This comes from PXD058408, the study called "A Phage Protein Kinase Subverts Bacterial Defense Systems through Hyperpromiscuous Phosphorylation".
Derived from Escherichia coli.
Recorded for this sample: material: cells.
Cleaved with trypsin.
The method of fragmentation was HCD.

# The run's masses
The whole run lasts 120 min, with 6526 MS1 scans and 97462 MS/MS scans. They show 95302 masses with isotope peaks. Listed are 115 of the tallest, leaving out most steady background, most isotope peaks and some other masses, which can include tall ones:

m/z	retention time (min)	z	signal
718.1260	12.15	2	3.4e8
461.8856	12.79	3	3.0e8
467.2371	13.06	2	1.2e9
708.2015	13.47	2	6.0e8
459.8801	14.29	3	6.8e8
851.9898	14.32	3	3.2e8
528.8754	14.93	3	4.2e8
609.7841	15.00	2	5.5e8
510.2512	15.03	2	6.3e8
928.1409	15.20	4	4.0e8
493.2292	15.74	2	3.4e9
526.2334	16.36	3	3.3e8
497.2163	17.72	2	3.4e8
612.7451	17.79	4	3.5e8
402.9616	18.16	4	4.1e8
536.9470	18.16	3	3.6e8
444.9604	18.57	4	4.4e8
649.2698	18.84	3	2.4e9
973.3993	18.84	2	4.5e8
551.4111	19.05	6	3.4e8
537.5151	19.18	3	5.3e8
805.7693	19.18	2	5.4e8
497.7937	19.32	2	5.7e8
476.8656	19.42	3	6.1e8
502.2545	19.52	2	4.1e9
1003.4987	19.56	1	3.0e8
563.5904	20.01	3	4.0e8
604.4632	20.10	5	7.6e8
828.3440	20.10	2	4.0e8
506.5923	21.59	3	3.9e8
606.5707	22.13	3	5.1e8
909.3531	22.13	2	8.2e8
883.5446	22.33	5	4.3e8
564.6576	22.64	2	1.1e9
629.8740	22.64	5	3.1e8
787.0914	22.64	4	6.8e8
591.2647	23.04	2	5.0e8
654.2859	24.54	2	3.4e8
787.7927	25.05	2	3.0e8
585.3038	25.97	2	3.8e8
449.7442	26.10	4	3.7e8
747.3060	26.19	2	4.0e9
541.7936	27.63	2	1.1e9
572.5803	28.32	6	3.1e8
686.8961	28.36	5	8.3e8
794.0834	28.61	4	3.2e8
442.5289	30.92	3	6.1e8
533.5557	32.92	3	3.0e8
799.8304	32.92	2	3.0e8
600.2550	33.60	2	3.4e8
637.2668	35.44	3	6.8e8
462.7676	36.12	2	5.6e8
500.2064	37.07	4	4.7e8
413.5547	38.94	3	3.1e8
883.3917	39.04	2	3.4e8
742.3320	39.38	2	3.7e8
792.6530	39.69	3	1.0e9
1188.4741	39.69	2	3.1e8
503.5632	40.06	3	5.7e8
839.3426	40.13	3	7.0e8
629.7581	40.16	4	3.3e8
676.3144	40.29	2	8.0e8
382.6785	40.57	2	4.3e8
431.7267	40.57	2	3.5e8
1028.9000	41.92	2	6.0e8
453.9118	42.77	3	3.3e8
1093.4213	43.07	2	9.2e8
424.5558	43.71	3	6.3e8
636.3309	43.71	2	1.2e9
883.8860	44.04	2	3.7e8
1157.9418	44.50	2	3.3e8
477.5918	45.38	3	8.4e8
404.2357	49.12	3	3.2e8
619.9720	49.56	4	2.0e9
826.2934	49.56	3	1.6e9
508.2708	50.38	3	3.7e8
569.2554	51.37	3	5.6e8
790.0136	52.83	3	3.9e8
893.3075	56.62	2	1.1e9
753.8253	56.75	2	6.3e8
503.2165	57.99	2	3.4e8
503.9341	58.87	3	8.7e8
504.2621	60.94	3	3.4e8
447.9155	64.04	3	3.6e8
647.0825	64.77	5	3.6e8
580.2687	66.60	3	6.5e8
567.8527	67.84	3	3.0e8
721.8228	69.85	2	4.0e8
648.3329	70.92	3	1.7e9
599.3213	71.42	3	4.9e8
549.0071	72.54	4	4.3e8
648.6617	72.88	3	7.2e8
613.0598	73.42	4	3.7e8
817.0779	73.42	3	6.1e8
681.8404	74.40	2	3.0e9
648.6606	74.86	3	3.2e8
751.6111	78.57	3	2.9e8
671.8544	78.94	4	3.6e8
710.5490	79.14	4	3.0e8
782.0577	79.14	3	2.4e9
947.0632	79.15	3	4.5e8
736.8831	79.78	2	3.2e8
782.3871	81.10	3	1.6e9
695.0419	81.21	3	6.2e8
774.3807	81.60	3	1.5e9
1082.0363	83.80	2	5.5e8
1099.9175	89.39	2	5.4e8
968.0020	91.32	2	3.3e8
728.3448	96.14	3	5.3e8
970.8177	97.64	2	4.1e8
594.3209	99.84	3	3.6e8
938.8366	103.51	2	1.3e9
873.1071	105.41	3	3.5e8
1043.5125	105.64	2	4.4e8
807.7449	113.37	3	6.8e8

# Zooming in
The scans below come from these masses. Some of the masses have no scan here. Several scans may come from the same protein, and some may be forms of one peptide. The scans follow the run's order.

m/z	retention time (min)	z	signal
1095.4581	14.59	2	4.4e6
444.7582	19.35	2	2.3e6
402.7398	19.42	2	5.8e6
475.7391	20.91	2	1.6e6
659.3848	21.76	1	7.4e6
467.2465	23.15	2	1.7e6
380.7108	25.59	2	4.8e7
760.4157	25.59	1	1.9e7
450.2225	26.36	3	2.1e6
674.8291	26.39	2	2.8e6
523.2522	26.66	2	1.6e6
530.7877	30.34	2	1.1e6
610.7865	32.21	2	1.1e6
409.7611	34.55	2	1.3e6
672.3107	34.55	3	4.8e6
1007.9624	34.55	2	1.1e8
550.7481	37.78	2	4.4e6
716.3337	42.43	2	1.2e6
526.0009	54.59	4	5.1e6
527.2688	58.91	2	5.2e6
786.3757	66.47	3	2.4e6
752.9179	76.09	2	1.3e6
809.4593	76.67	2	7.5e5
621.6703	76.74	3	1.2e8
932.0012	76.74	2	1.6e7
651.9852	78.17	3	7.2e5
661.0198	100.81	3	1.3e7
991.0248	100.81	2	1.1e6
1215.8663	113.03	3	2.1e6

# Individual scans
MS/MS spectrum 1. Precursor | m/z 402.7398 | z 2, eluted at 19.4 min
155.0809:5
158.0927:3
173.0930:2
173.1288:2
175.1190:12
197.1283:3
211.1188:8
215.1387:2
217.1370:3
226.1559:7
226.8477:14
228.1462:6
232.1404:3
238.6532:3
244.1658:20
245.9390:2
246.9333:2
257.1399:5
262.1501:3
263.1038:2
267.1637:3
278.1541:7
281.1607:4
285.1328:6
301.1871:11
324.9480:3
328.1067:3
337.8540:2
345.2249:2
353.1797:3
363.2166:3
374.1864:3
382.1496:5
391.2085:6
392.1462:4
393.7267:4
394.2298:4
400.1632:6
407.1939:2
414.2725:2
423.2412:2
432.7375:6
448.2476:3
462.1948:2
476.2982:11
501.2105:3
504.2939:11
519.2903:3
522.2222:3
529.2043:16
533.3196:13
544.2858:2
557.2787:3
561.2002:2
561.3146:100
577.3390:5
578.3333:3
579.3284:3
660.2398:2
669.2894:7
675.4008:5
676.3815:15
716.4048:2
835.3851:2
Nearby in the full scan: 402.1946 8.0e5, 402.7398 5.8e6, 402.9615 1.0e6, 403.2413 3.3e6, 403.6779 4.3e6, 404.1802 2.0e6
Peptide candidates:
1) ARYLGPK (prob. 98%)
Protein: Small ribosomal subunit protein uS4 (rpsD, P0A7W0)
Matched peaks:
ion	m/z
y2	244.1658
y3	301.1871
y4	414.2725
y5	577.3390
b2	228.1462
b3	391.2085
b4	504.2939
b5	561.3146
b5^2	281.1607
y2-H2O	226.1559
y6-NH3	716.4048
b2-NH3	211.1188
b3-NH3	374.1864
b5-NH3	544.2858
a3	363.2166
a4	476.2982
a5	533.3196
prec-NH3^2	394.2298
int(GP)	155.0809

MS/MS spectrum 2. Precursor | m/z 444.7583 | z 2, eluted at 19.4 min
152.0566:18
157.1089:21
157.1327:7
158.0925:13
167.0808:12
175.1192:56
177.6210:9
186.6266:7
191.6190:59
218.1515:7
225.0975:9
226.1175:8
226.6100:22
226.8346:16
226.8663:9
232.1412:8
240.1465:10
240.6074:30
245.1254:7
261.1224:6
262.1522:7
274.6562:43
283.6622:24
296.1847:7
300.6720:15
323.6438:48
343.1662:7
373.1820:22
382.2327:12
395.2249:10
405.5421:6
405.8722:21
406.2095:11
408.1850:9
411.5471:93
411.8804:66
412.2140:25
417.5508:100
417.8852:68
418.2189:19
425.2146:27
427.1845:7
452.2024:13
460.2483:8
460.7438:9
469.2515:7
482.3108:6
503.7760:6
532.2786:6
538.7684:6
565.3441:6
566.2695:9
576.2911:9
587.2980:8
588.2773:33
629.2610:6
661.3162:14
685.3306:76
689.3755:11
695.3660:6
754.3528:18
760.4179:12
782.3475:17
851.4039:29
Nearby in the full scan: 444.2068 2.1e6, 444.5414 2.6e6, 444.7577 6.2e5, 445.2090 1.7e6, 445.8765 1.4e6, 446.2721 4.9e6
Peptide candidates:
1) KAIMVNGR (prob. 75%)
Protein: Small ribosomal subunit protein uS4 (rpsD, P0A7W0), if the peptide is right
Matched peaks:
ion	m/z
y1	175.1192
y2	232.1412
y5	576.2911
y6	689.3755
y7	760.4179
y1-H2O	157.1089
y1-NH3	158.0925

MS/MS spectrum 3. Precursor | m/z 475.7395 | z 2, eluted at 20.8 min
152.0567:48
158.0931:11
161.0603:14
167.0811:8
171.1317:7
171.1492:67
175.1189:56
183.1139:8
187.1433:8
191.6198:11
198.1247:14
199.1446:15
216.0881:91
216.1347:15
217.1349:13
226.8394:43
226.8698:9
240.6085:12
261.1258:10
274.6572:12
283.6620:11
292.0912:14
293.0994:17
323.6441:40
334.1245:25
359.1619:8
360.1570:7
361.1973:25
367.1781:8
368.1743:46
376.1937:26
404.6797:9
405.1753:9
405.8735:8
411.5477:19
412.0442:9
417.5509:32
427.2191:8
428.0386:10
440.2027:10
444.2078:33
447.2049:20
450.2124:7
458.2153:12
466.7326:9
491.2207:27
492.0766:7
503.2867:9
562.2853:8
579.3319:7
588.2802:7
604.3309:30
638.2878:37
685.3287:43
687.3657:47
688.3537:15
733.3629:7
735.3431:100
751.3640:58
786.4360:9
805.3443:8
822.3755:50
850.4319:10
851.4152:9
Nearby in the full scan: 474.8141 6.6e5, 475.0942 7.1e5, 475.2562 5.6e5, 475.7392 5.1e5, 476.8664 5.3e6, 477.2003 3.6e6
Peptide candidates:
1) KSPFDSGGR (prob. 99%)
Protein: Peptide chain release factor 2 (prfB, P66024)
Matched peaks:
ion	m/z
y1	175.1189
y4	376.1937
y5	491.2207
y6	638.2878
y7	735.3431
y7^2	368.1743
y8	822.3755
b2	216.1347
y1-NH3	158.0931
y8-NH3	805.3443
b2-H2O	198.1247
prec-H2O^2	466.7326
int(PFD)	360.1570

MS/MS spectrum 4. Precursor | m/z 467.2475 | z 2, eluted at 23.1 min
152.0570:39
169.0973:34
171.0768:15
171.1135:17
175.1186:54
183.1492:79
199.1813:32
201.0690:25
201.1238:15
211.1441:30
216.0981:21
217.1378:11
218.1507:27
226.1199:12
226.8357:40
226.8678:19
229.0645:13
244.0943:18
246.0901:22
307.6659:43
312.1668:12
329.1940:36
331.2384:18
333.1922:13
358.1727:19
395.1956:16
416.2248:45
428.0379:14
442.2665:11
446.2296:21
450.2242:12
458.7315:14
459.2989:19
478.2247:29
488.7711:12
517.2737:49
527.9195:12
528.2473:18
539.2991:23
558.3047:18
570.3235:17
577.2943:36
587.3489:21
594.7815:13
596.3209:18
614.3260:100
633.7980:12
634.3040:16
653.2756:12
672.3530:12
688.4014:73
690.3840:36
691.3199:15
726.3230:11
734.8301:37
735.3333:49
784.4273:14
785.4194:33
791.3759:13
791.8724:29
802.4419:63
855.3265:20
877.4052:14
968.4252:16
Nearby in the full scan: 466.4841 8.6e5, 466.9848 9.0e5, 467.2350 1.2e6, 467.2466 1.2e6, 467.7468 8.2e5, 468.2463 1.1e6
Peptide candidates:
1) MNTQQLAK (prob. 99%)
Protein: UDP-N-acetylmuramate--L-alanine ligase (murC, P65471)
Matched peaks:
ion	m/z
y2	218.1507
y3	331.2384
y4	459.2989
y5	587.3489
y6	688.4014
y7	802.4419
b2	246.0901
y2-NH3	201.1238
y4-NH3	442.2665
y5-NH3	570.3235
y7-H2O	784.4273
y7-NH3	785.4194
b2-NH3	229.0645
prec-NH3^2	458.7315
int(TQQ)	358.1727

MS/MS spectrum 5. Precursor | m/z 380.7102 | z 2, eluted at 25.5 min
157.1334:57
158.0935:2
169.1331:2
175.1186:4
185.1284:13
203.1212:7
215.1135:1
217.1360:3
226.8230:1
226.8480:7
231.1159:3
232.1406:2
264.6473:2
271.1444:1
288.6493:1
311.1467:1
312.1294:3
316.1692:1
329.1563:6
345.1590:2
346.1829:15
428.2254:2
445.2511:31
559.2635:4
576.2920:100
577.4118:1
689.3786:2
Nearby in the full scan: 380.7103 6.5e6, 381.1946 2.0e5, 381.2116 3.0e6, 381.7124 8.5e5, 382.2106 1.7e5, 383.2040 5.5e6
Peptide candidates:
1) AIMVNGR (prob. 99%)
Protein: Small ribosomal subunit protein uS4 (rpsD, P0A7W0)
Matched peaks:
ion	m/z
y1	175.1186
y2	232.1406
y3	346.1829
y4	445.2511
y5	576.2920
y5^2	288.6493
y6	689.3786
b2	185.1284
b3	316.1692
y1-NH3	158.0935
y2-NH3	215.1135
y3-NH3	329.1563
y4-NH3	428.2254
y5-NH3	559.2635
a2	157.1334
int(MV-CO)	203.1212
int(MV)	231.1159
int(MVN)	345.1590

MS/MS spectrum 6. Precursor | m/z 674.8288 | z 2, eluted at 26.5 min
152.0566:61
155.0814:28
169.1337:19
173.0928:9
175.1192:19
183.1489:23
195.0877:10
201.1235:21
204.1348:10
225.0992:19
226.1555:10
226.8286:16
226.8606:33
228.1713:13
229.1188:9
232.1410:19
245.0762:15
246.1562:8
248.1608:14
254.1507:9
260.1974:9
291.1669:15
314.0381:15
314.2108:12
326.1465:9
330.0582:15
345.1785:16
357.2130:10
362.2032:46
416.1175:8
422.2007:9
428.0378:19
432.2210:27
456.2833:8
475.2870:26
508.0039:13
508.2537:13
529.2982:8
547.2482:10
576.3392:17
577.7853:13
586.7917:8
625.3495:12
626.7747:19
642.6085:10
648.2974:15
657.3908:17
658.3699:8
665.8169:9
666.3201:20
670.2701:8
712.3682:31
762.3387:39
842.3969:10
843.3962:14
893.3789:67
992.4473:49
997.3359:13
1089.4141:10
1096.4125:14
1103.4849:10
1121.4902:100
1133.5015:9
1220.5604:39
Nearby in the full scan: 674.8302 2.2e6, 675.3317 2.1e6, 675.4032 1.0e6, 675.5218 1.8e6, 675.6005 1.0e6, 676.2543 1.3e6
Peptide candidates:
1) KVEVMNTDAEGR (prob. 99%)
Protein: Peptidase B (pepB, P37095)
Matched peaks:
ion	m/z
y1	175.1192
y2	232.1410
y4	432.2210
y5	547.2482
y6	648.2974
y7	762.3387
y8	893.3789
y9	992.4473
y10	1121.4902
y11	1220.5604
b2	228.1713
b3	357.2130
b4	456.2833
y10-H2O	1103.4849
prec-NH3^2	666.3201

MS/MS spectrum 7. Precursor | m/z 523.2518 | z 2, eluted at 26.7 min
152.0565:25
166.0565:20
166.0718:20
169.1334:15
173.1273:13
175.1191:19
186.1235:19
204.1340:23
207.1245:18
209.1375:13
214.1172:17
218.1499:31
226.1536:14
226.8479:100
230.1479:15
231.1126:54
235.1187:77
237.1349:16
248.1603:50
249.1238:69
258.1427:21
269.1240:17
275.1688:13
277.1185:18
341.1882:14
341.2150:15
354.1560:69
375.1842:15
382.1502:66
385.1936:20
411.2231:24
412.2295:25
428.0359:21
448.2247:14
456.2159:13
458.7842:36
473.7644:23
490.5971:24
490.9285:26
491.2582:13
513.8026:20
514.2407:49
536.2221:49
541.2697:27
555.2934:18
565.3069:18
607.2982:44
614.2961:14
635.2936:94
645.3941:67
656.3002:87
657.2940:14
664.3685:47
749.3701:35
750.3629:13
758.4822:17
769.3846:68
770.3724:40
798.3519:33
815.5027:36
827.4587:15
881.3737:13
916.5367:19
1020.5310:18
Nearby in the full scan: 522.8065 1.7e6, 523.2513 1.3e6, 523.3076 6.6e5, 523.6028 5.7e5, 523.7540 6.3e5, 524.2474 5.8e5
Peptide candidates:
1) EFLDEHQK (prob. 99%)
Protein: Thiol:disulfide interchange protein DsbC (dsbC, P0AEG7)
Matched peaks:
ion	m/z
y2	275.1688
y3	412.2295
y4	541.2697
y5	656.3002
y6	769.3846
y6^2	385.1936
b2	277.1185
y2-NH3	258.1427
b7-H2O	881.3737
a2	249.1238
prec-H2O^2	514.2407

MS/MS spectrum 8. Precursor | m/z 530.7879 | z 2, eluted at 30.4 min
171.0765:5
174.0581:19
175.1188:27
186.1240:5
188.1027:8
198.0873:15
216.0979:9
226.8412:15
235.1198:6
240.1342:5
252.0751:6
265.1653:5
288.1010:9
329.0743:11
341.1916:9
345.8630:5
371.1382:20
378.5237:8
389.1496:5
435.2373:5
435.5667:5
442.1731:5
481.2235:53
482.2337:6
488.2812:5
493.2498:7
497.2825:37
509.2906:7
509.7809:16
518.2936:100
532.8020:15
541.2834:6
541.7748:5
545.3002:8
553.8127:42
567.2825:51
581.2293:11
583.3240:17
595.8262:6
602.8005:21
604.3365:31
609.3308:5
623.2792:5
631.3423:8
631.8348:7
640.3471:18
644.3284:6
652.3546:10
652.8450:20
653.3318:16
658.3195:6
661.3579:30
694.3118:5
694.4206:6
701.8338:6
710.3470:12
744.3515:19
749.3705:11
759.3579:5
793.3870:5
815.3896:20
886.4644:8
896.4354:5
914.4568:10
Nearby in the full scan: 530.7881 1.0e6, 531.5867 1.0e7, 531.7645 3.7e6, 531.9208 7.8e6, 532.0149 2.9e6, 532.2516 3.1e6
Peptide candidates:
1) RETLEDAVK (prob. 90%)
Protein: Autonomous glycyl radical cofactor (grcA, P68067)
Matched peaks:
ion	m/z
b6	744.3515
b7	815.3896
b8	914.4568
y8-H2O	886.4644
b8-H2O	896.4354

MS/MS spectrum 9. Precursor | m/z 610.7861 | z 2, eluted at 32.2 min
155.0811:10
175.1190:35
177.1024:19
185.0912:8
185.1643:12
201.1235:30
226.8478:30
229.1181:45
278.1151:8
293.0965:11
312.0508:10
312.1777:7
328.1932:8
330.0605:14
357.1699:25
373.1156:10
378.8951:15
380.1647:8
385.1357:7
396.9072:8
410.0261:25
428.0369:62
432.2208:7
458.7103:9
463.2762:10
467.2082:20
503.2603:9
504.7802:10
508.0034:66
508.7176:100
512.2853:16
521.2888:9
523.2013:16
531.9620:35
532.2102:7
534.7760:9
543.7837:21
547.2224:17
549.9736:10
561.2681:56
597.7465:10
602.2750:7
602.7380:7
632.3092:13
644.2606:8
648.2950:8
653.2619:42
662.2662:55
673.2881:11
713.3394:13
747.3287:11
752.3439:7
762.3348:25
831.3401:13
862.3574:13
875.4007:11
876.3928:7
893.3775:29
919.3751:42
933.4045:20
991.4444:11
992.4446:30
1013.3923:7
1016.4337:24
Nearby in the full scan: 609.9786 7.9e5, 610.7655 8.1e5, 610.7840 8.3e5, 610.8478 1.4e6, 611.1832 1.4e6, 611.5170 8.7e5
Compared with scan 6, the neutral mass is about 128.09 Da lighter. Recurring here: that scan's y1, y4, y6, y7, y8 and y9.
Peptide candidates:
1) VEVMNTDAEGR (prob. 99%)
Protein: Peptidase B (pepB, P37095)
Matched peaks:
ion	m/z
y1	175.1190
y4	432.2208
y6	648.2950
y7	762.3348
y8	893.3775
y9	992.4446
b2	229.1181
a2	201.1235
prec-NH3^2	602.2750
Likely interfering peptide: GFPGDDEEAQR [z=2] - y4 503.2603, y6 747.3287, y7 862.3574, y8 919.3751, y9 1016.4337

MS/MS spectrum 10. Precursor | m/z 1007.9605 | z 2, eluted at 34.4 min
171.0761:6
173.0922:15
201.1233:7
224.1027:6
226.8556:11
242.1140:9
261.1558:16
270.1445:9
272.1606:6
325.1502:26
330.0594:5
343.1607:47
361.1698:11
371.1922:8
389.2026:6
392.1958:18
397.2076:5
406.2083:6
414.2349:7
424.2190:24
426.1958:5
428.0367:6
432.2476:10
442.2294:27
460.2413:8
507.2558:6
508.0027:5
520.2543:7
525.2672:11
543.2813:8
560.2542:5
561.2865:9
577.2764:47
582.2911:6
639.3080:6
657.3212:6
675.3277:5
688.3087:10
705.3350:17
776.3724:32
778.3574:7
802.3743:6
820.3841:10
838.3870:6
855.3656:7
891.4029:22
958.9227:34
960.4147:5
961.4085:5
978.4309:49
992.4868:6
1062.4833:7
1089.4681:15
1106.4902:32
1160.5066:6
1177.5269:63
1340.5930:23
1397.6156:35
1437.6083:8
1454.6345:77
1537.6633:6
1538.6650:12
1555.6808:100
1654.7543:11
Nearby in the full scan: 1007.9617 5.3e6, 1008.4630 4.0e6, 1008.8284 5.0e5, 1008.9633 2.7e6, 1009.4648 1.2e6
Peptide candidates:
1) ATSTVTGGYAQSDAQGQMNK (prob. 99%)
Protein: Outer membrane protein X (ompX, P0A919)
Matched peaks:
ion	m/z
y2	261.1558
y3	392.1958
y4	520.2543
y5	577.2764
y6	705.3350
y7	776.3724
y8	891.4029
y9	978.4309
y10	1106.4902
y11	1177.5269
y12	1340.5930
y13	1397.6156
y14	1454.6345
y15	1555.6808
y16	1654.7543
b2	173.0922
b4	361.1698
b5	460.2413
b6	561.2865
b8	675.3277
b9	838.3870
y5-NH3	560.2542
y6-NH3	688.3087
y9-H2O	960.4147
y9-NH3	961.4085
y10-NH3	1089.4681
y11-NH3	1160.5066
y14-NH3	1437.6083
y15-H2O	1537.6633
y15-NH3	1538.6650
b3-H2O	242.1140
b4-H2O	343.1607
b5-H2O	442.2294
b6-H2O	543.2813
b8-H2O	657.3212
b9-H2O	820.3841
a5	432.2476
int(TV)	201.1233
int(TSTV)	389.2026

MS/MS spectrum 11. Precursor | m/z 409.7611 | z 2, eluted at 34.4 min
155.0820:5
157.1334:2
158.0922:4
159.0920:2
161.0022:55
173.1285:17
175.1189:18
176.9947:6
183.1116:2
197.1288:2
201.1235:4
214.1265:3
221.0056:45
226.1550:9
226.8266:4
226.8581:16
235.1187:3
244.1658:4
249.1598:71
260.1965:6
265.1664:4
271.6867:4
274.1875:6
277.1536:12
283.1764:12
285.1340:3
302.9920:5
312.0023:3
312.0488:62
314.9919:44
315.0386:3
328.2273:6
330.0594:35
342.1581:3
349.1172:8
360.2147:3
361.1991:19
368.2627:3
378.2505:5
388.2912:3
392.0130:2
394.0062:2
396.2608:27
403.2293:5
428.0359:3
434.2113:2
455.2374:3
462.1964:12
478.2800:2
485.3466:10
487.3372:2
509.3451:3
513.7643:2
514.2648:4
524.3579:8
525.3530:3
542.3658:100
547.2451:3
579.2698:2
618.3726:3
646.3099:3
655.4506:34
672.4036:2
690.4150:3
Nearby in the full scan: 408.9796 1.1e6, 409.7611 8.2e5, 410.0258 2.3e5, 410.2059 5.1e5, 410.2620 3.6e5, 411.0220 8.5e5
Peptide candidates:
1) YLGPKLK (prob. 99%)
Protein: Small ribosomal subunit protein uS4 (rpsD, P0A7W0)
Matched peaks:
ion	m/z
y2	260.1965
y3	388.2912
y4	485.3466
y5	542.3658
y5^2	271.6867
y6	655.4506
y6^2	328.2273
b2	277.1536
b6	672.4036
a2	249.1598
int(GPK)	283.1764
int(LGPK)	396.2608

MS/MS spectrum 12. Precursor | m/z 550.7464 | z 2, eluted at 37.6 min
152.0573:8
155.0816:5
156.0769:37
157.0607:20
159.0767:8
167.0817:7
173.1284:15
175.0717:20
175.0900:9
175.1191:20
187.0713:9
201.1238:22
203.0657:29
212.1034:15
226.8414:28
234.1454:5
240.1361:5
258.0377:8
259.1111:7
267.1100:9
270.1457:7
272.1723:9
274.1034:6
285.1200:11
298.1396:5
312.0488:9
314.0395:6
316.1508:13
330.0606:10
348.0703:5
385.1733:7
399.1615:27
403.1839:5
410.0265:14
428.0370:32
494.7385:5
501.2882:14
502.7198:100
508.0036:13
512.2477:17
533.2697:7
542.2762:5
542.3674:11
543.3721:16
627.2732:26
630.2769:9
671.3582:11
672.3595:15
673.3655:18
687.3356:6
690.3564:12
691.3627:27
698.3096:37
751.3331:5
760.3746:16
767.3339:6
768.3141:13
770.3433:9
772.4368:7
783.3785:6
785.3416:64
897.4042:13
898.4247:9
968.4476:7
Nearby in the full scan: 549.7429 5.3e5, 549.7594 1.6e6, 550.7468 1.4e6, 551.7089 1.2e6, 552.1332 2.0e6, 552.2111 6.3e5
Peptide candidates:
1) SDLSADINEH (prob. 99%)
Protein: Small ribosomal subunit protein uS4 (rpsD, P0A7W0)
Matched peaks:
ion	m/z
y1	156.0769
y2	285.1200
y3	399.1615
y4	512.2477
y5	627.2732
y6	698.3096
y7	785.3416
y8	898.4247
b2	203.0657
b3	316.1508
b4	403.1839
y2-H2O	267.1100
y7-H2O	767.3339
y7-NH3	768.3141
b3-H2O	298.1396
b4-H2O	385.1733
a2	175.0717
int(SAD)	274.1034

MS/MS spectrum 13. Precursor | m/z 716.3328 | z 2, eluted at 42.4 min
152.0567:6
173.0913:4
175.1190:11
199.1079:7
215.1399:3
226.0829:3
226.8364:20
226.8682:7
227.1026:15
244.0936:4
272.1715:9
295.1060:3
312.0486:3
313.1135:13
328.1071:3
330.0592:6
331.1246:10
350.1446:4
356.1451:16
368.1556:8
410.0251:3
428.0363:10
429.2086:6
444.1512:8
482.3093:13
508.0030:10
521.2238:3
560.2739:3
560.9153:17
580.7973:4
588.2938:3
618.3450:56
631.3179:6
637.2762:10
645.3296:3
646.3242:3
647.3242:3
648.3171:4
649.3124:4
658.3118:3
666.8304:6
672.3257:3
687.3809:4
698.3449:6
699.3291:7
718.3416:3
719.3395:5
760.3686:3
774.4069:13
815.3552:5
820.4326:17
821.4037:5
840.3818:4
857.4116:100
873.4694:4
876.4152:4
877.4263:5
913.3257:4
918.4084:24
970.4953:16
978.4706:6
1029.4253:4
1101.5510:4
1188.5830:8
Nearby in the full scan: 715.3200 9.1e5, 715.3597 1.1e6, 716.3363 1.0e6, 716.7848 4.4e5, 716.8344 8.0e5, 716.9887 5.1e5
Peptide candidates:
1) ENSMLPEAEQQR (prob. 99%)
Protein: tRNA (guanosine(18)-2'-O)-methyltransferase (trmH, P0AGJ3)
Matched peaks:
ion	m/z
y1	175.1190
y4	560.2739
y5	631.3179
y6	760.3686
y7	857.4116
y7^2	429.2086
y8	970.4953
y9	1101.5510
y10	1188.5830
b2	244.0936
b3	331.1246
y7-NH3	840.3818
b2-H2O	226.0829
b3-H2O	313.1135
b4-H2O	444.1512

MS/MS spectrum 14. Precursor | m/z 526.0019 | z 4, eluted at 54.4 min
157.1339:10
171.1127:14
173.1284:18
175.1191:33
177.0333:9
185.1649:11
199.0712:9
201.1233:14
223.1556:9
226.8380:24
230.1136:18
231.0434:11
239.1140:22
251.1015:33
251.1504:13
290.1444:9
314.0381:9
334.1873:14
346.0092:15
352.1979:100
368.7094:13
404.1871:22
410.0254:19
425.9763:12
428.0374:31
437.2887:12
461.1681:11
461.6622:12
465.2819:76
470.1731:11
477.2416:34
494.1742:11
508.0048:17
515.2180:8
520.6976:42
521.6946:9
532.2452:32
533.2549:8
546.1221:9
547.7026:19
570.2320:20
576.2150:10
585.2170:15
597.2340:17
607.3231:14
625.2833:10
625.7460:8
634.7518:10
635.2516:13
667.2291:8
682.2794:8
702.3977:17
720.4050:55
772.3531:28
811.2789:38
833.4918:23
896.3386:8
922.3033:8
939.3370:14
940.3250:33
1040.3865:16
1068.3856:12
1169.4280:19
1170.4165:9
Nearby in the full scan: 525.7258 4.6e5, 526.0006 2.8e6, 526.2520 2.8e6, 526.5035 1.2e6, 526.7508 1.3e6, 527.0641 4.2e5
Peptide candidates:
1) ITHIPTGIVTQC(gsh)QNDR (prob. 90%)
Protein: Peptide chain release factor 2 (prfB, P66024)
Matched peaks:
ion	m/z
y1	175.1191
y2	290.1444
y3	404.1871
y4	532.2452
y5	940.3250
y6	1068.3856
y7	1169.4280
y7^2	585.2170
y8^2	634.7518
b3	352.1979
b4	465.2819
b7	720.4050
b8	833.4918
y4-NH3	515.2180
y5-H2O	922.3033
y5-H2O^2	461.6622
y7-H2O^2	576.2150
y8-H2O^2	625.7460
y9-H2O^2	682.2794
b3-H2O	334.1873
b7-H2O	702.3977
a4	437.2887
int(GI)	171.1127
int(VT-CO)	173.1284
int(VT)	201.1233
int(HI-CO)	223.1556
int(TQ)	230.1136
int(TH)	239.1140
int(HI)	251.1504
y8^2 13C	635.2516

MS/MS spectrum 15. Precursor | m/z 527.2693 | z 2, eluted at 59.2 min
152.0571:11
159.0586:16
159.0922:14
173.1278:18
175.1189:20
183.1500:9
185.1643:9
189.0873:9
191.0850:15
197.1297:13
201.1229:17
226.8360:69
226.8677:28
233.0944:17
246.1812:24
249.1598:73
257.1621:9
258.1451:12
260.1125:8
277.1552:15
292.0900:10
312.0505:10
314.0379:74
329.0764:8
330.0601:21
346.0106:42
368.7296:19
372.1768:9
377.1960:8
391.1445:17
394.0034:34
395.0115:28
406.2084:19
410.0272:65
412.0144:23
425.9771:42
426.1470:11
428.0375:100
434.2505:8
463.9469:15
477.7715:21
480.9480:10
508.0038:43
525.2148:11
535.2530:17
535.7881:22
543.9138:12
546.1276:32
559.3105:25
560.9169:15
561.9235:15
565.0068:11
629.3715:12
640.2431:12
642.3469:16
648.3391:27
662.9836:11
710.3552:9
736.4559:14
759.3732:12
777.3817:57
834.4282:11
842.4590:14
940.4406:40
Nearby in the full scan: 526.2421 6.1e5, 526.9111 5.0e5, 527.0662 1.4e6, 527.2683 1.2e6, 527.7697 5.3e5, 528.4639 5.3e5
Peptide candidates:
1) LYELEMQK (prob. 99%)
Protein: Peptide chain release factor 2 (prfB, P66024)
Matched peaks:
ion	m/z
y3	406.2084
y4	535.2530
y5	648.3391
y6	777.3817
y7	940.4406
b2	277.1552
y2-H2O	257.1621
y2-NH3	258.1451
y6-H2O	759.3732
a2	249.1598

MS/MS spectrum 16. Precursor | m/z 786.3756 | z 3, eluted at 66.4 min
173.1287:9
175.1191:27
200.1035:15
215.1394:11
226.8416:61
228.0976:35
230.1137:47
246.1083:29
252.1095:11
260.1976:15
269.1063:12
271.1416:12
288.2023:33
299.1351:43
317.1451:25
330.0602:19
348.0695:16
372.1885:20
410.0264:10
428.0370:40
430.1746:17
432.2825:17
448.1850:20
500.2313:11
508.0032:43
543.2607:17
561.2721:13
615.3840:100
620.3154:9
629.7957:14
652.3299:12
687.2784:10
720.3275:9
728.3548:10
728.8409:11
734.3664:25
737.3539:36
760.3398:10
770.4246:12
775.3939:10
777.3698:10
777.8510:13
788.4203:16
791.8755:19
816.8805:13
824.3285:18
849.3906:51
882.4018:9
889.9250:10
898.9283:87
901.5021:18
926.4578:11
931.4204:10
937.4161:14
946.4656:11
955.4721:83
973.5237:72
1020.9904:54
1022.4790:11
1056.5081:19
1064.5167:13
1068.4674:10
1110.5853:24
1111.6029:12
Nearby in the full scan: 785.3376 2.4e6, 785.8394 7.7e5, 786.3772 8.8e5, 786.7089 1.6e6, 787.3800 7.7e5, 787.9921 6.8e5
Peptide candidates:
1) SGTAMLVDDYGHHPTEVDATIK (prob. 99%)
Protein: UDP-N-acetylmuramate--L-alanine ligase (murC, P65471)
Matched peaks:
ion	m/z
y2	260.1976
y4	432.2825
y9	973.5237
y10	1110.5853
y13^2	734.3664
y14^2	791.8755
y15^2	849.3906
y16^2	898.9283
y17^2	955.4721
y18^2	1020.9904
y19^2	1056.5081
b3	246.1083
b4	317.1451
b5	448.1850
b6	561.2721
y16-H2O^2	889.9250
y17-H2O^2	946.4656
b3-H2O	228.0976
b4-H2O	299.1351
b5-H2O	430.1746
b6-H2O	543.2607
int(TI)	215.1394
int(GTA)	230.1137

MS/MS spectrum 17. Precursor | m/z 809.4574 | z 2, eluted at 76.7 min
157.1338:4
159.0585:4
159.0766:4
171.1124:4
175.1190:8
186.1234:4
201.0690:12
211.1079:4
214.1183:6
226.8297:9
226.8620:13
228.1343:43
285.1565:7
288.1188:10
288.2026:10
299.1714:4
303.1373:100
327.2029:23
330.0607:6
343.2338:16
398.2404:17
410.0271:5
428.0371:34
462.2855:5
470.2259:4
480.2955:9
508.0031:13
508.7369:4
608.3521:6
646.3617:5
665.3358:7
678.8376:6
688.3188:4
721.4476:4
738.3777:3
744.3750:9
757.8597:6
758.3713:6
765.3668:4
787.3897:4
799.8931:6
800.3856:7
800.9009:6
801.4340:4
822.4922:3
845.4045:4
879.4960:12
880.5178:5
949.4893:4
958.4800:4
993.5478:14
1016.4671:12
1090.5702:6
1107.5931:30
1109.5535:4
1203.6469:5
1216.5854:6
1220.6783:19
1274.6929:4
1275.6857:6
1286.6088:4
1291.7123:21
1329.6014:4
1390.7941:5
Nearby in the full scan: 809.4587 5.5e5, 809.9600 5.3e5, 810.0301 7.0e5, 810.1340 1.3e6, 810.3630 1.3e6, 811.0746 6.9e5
Peptide candidates:
1) INVALNNGTLQHPVK (prob. 99%)
Protein: Small ribosomal subunit protein uS5 (rpsE, P0A7W3)
Matched peaks:
ion	m/z
y3	343.2338
y4	480.2955
y5	608.3521
y7	822.4922
y8	879.4960
y9	993.5478
y10	1107.5931
y11	1220.6783
y12	1291.7123
y12^2	646.3617
y13	1390.7941
b2	228.1343
b3	327.2029
b4	398.2404
b12	1275.6857
y4-H2O	462.2855
y10-NH3	1090.5702
y11-NH3	1203.6469
y12-NH3	1274.6929
b2-NH3	211.1079
int(NVA)	285.1565
int(ALN)	299.1714

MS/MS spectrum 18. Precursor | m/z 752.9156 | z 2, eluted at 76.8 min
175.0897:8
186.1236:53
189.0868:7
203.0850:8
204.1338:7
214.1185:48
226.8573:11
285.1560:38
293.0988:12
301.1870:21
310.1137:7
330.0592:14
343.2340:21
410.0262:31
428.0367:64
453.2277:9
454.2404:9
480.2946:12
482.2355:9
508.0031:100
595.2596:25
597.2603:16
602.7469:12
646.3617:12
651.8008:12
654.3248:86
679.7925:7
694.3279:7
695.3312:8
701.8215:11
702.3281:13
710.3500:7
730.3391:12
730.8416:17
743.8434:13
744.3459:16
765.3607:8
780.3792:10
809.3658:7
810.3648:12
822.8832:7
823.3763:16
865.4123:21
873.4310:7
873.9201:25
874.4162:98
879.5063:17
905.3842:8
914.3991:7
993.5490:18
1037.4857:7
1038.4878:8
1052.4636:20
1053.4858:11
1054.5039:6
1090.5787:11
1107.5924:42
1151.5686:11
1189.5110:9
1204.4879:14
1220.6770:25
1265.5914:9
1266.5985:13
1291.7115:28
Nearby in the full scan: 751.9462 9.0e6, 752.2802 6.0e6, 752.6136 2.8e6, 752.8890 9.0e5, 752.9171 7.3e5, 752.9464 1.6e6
Compared with scan 17, the neutral mass is about 113.08 Da lighter. Recurring here: scan 17's y3, y4, y8, y9, y10, y11, y12 and y12^2. Moved by the same mass: that scan's b3 to 214.1185 (b2 here), b4 to 285.1560 (b3 here).
Peptide candidates:
1) NVALNNGTLQHPVK (prob. 99%)
Protein: Small ribosomal subunit protein uS5 (rpsE, P0A7W3)
Matched peaks:
ion	m/z
y3	343.2340
y4	480.2946
y8	879.5063
y9	993.5490
y10	1107.5924
y11	1220.6770
y12	1291.7115
y12^2	646.3617
b2	214.1185
b3	285.1560
a2	186.1236

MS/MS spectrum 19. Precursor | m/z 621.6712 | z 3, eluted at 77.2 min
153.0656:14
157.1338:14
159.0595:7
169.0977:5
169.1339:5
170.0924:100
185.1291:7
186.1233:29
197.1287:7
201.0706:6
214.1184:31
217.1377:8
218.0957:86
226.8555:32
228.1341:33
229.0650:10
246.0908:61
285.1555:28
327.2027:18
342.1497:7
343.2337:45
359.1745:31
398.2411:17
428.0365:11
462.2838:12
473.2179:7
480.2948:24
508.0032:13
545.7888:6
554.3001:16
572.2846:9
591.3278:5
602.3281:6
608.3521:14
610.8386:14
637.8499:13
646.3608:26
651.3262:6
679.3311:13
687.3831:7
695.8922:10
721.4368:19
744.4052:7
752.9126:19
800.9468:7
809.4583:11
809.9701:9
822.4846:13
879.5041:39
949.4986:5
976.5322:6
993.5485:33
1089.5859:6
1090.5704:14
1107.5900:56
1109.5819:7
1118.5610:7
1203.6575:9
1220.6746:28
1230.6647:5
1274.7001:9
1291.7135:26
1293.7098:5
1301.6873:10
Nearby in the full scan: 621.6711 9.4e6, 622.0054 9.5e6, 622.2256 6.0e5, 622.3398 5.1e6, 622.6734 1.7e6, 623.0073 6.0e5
Compared with scan 17, this peptide measures about 245.09 Da heavier. The peaks in common include that scan's y5, y7, y8, y9, y10, y11, y12 and y12^2. Moved by the same mass: that scan's b2 to 473.2179 (b4 here), b3 to 572.2846 (b5 here).
Peptide candidates:
1) NMINVALNNGTLQHPVK (prob. 99%)
Protein: Small ribosomal subunit protein uS5 (rpsE, P0A7W3)
Matched peaks:
ion	m/z
y3	343.2337
y4	480.2948
y5	608.3521
y6	721.4368
y7	822.4846
y8	879.5041
y9	993.5485
y10	1107.5900
y10^2	554.3001
y11	1220.6746
y11^2	610.8386
y12	1291.7135
y12^2	646.3608
y13^2	695.8922
y14^2	752.9126
y15^2	809.4583
b2	246.0908
b3	359.1745
b4	473.2179
b5	572.2846
y4-H2O	462.2838
y5-NH3	591.3278
y10-H2O	1089.5859
y10-NH3	1090.5704
y10-NH3^2	545.7888
y11-NH3	1203.6575
y11-NH3^2	602.3281
y12-NH3^2	637.8499
y13-NH3^2	687.3831
y14-NH3^2	744.4052
y15-NH3^2	800.9468
b2-NH3	229.0650
b3-NH3	342.1497
a2	218.0957
int(AL-CO)	157.1338
int(PV-CO)	169.1339
int(AL)	185.1291
int(NV-CO)	186.1233
int(PV)	197.1287
int(NV)	214.1184
int(IN)	228.1341
int(NVA)	285.1555
int(INV)	327.2027
int(INVA)	398.2411

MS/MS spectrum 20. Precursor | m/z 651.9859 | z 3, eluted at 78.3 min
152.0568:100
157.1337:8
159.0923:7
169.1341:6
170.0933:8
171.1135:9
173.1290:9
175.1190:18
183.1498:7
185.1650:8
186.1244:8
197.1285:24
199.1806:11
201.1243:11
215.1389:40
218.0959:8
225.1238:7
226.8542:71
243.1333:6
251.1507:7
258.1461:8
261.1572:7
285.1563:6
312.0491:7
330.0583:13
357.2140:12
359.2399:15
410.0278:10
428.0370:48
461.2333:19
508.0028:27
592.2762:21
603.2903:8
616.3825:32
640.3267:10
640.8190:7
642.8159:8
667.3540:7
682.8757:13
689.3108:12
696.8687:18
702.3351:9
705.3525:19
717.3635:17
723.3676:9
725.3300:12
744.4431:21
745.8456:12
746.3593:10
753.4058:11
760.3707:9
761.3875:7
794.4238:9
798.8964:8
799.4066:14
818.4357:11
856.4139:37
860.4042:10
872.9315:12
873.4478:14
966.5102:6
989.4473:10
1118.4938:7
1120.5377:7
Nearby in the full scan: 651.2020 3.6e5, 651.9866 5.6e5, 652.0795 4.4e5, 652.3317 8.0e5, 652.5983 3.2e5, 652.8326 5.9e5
Peptide candidates:
1) EIDYTRPTC(cam)ILMGQEK (prob. 90%)
Protein: tRNA (guanosine(18)-2'-O)-methyltransferase (trmH, P0AGJ3)
Matched peaks:
ion	m/z
y4	461.2333
y5	592.2762
y6	705.3525
y7	818.4357
y12^2	717.3635
y13^2	798.8964
y14^2	856.4139
b2	243.1333
y2-H2O	258.1461
b2-H2O	225.1238
b6-H2O	760.3707
b9-H2O	1118.4938
a2	215.1389

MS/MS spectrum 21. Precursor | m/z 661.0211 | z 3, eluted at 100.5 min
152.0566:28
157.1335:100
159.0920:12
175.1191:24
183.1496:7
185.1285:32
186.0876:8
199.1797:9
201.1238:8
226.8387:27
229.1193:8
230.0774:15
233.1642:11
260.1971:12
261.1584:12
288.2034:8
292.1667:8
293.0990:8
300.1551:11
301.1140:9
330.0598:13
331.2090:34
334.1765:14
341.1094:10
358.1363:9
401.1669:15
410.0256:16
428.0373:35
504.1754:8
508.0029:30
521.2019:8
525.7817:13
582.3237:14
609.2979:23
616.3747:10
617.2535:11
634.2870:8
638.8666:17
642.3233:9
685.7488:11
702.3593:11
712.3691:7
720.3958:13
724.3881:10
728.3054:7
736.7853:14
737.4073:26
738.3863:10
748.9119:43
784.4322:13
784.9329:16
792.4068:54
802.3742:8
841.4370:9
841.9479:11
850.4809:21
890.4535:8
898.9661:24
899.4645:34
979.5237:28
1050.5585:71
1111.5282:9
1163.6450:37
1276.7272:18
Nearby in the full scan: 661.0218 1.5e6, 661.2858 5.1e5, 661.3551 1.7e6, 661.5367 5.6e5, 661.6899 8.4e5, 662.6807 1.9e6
Peptide candidates:
1) ALDNAGYLIAEIKYDGVR (prob. 99%)
Matched peaks:
ion	m/z
y1	175.1191
y3	331.2090
y5	609.2979
y7	850.4809
y8	979.5237
y9	1050.5585
y9^2	525.7817
y10	1163.6450
y10^2	582.3237
y11	1276.7272
y11^2	638.8666
y12^2	720.3958
y13^2	748.9119
y14^2	784.4322
y15^2	841.4370
y16^2	898.9661
b2	185.1285
b3	300.1551
y16-NH3^2	890.4535
a2	157.1335
int(NA)	186.0876
int(LD-CO)	201.1238
int(LD)	229.1193
int(DN)	230.0774
int(KY)	292.1667
int(DNA)	301.1140
int(GYL)	334.1765
int(DNAG)	358.1363
y14^2 13C	784.9329
y16^2 13C	899.4645

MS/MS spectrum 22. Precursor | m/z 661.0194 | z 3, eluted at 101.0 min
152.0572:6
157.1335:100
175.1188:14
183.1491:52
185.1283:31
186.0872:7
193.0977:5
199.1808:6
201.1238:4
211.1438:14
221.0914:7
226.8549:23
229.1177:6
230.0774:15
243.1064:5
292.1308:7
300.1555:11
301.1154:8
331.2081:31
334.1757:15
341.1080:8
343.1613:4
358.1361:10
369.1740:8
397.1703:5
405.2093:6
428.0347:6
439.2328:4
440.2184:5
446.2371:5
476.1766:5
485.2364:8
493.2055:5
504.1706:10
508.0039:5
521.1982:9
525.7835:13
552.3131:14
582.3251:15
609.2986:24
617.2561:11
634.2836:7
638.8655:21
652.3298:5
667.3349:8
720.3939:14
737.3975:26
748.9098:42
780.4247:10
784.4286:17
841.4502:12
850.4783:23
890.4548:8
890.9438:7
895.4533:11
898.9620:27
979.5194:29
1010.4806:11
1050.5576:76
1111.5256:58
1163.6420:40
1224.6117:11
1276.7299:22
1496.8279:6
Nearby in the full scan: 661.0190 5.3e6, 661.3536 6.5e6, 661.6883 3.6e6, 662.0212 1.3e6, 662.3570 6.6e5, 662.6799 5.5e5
Same precursor as scan 21. Recurring here: that scan's y10^2, y11, y11^2, y12^2, y13^2, y14^2, y15^2 and y16^2.
Peptide candidates:
1) ALDNAGYLIAEIKYDGVR (prob. 99%)
Matched peaks:
ion	m/z
y1	175.1188
y3	331.2081
y4	446.2371
y5	609.2986
y6	737.3975
y7	850.4783
y8	979.5194
y9	1050.5576
y9^2	525.7835
y10	1163.6420
y10^2	582.3251
y11	1276.7299
y11^2	638.8655
y12^2	720.3939
y13^2	748.9098
y14^2	784.4286
y15^2	841.4502
y16^2	898.9620
b2	185.1283
b3	300.1555
b5	485.2364
y16-NH3^2	890.4548
b4-NH3	397.1703
b17-NH3^2	895.4533
a2	157.1335
int(NA)	186.0872
int(GY-CO)	193.0977
int(LD-CO)	201.1238
int(GY)	221.0914
int(LD)	229.1177
int(DN)	230.0774
int(NAG)	243.1064
int(AGY)	292.1308
int(DNA)	301.1154
int(GYL)	334.1757
int(LDN)	343.1613
int(DNAG)	358.1361

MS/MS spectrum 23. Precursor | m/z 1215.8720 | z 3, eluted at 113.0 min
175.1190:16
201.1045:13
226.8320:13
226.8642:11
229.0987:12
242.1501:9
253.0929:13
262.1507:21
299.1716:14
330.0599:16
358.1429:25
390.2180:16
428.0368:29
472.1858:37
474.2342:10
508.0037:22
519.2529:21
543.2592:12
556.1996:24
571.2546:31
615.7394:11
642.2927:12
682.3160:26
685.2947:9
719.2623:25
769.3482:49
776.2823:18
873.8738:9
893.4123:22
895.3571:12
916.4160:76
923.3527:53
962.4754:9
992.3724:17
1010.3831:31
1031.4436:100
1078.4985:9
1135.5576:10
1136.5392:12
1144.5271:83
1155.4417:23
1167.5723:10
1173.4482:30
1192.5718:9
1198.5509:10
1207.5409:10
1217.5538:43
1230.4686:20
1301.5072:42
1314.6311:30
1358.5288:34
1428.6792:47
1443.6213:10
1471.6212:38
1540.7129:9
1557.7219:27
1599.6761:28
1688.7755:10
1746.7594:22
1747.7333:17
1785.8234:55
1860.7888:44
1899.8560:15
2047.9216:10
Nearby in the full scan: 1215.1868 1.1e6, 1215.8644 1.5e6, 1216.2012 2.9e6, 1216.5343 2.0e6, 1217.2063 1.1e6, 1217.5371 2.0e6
Peptide candidates:
1) HDTSDYGFSYGAGLQFNPMENVALDFSYEQSR (prob. 99%)
Protein: Outer membrane protein X (ompX, P0A919)
Matched peaks:
ion	m/z
y1	175.1190
y2	262.1507
y4	519.2529
y5	682.3160
y6	769.3482
y7	916.4160
y8	1031.4436
y9	1144.5271
y11	1314.6311
y12	1428.6792
y13	1557.7219
y15	1785.8234
y15^2	893.4123
y16	1899.8560
b2	253.0929
b5	556.1996
b6	719.2623
b7	776.2823
b8	923.3527
b9	1010.3831
b10	1173.4482
b11	1230.4686
b11^2	615.7394
b12	1301.5072
b13	1358.5288
b14	1471.6212
b15	1599.6761
b16^2	873.8738
b17	1860.7888
b9-H2O	992.3724
b10-H2O	1155.4417
a8	895.3571
a14	1443.6213
int(PM-CO)	201.1045
int(PM)	229.0987
int(LQ)	242.1501
int(GLQ)	299.1716
int(PME)	358.1429
int(NPME)	472.1858
int(PMENV)	571.2546
int(PMENVA)	642.2927

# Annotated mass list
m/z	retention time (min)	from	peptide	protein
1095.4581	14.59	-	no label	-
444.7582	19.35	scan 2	KAIMVNGR (uncertain)	rpsD, if the peptide is right
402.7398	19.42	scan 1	ARYLGPK	rpsD
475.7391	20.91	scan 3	KSPFDSGGR	prfB
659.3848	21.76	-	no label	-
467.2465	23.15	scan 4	MNTQQLAK	murC
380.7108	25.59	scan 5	AIMVNGR	rpsD
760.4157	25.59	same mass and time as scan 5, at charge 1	AIMVNGR	rpsD
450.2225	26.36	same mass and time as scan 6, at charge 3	KVEVMNTDAEGR	pepB
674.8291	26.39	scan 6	KVEVMNTDAEGR	pepB
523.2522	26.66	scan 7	EFLDEHQK	dsbC
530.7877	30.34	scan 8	RETLEDAVK	grcA
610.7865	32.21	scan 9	VEVMNTDAEGR	pepB
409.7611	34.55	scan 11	YLGPKLK	rpsD
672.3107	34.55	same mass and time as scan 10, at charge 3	ATSTVTGGYAQSDAQGQMNK	ompX
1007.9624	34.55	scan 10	ATSTVTGGYAQSDAQGQMNK	ompX
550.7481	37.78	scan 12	SDLSADINEH	rpsD
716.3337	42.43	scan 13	ENSMLPEAEQQR	trmH
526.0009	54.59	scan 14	ITHIPTGIVTQC(gsh)QNDR	prfB
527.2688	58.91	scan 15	LYELEMQK	prfB
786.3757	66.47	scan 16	SGTAMLVDDYGHHPTEVDATIK	murC
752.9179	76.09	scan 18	NVALNNGTLQHPVK	rpsE
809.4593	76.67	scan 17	INVALNNGTLQHPVK	rpsE
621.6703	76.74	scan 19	NMINVALNNGTLQHPVK	rpsE
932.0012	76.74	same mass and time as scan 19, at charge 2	NMINVALNNGTLQHPVK	rpsE
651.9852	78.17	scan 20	EIDYTRPTC(cam)ILMGQEK	trmH
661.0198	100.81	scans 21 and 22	ALDNAGYLIAEIKYDGVR	-
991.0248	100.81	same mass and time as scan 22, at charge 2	ALDNAGYLIAEIKYDGVR	-
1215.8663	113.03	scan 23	HDTSDYGFSYGAGLQFNPMENVALDFSYEQSR	ompX

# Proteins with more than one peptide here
- Scans 1, 5, 11 and 12: 4 peptides of Small ribosomal subunit protein uS4 (rpsD, P0A7W0). These scans cover residues 2-10, 122-128 and 189-198 of its 206 residues. Scan 2 may belong here too.
- Scans 3, 14 and 15: 3 peptides of Peptide chain release factor 2 (prfB, P66024). These scans cover residues 204-212, 263-278 and 295-302 of its 365 residues.
- Scans 4 and 16: 2 peptides of UDP-N-acetylmuramate--L-alanine ligase (murC, P65471). These scans cover residues 1-8 and 343-364 of its 491 residues.
- Scans 6 and 9: 2 peptides of Peptidase B (pepB, P37095). These scans cover residues 270-281 of its 427 residues.
- Scans 10 and 23: 2 peptides of Outer membrane protein X (ompX, P0A919). These scans cover residues 24-43 and 123-154 of its 171 residues.
- Scans 13 and 20: 2 peptides of tRNA (guanosine(18)-2'-O)-methyltransferase (trmH, P0AGJ3). These scans cover residues 107-122 and 174-185 of its 229 residues.
- Scans 17, 18 and 19: 3 peptides of Small ribosomal subunit protein uS5 (rpsE, P0A7W3). These scans cover residues 70-86 of its 167 residues.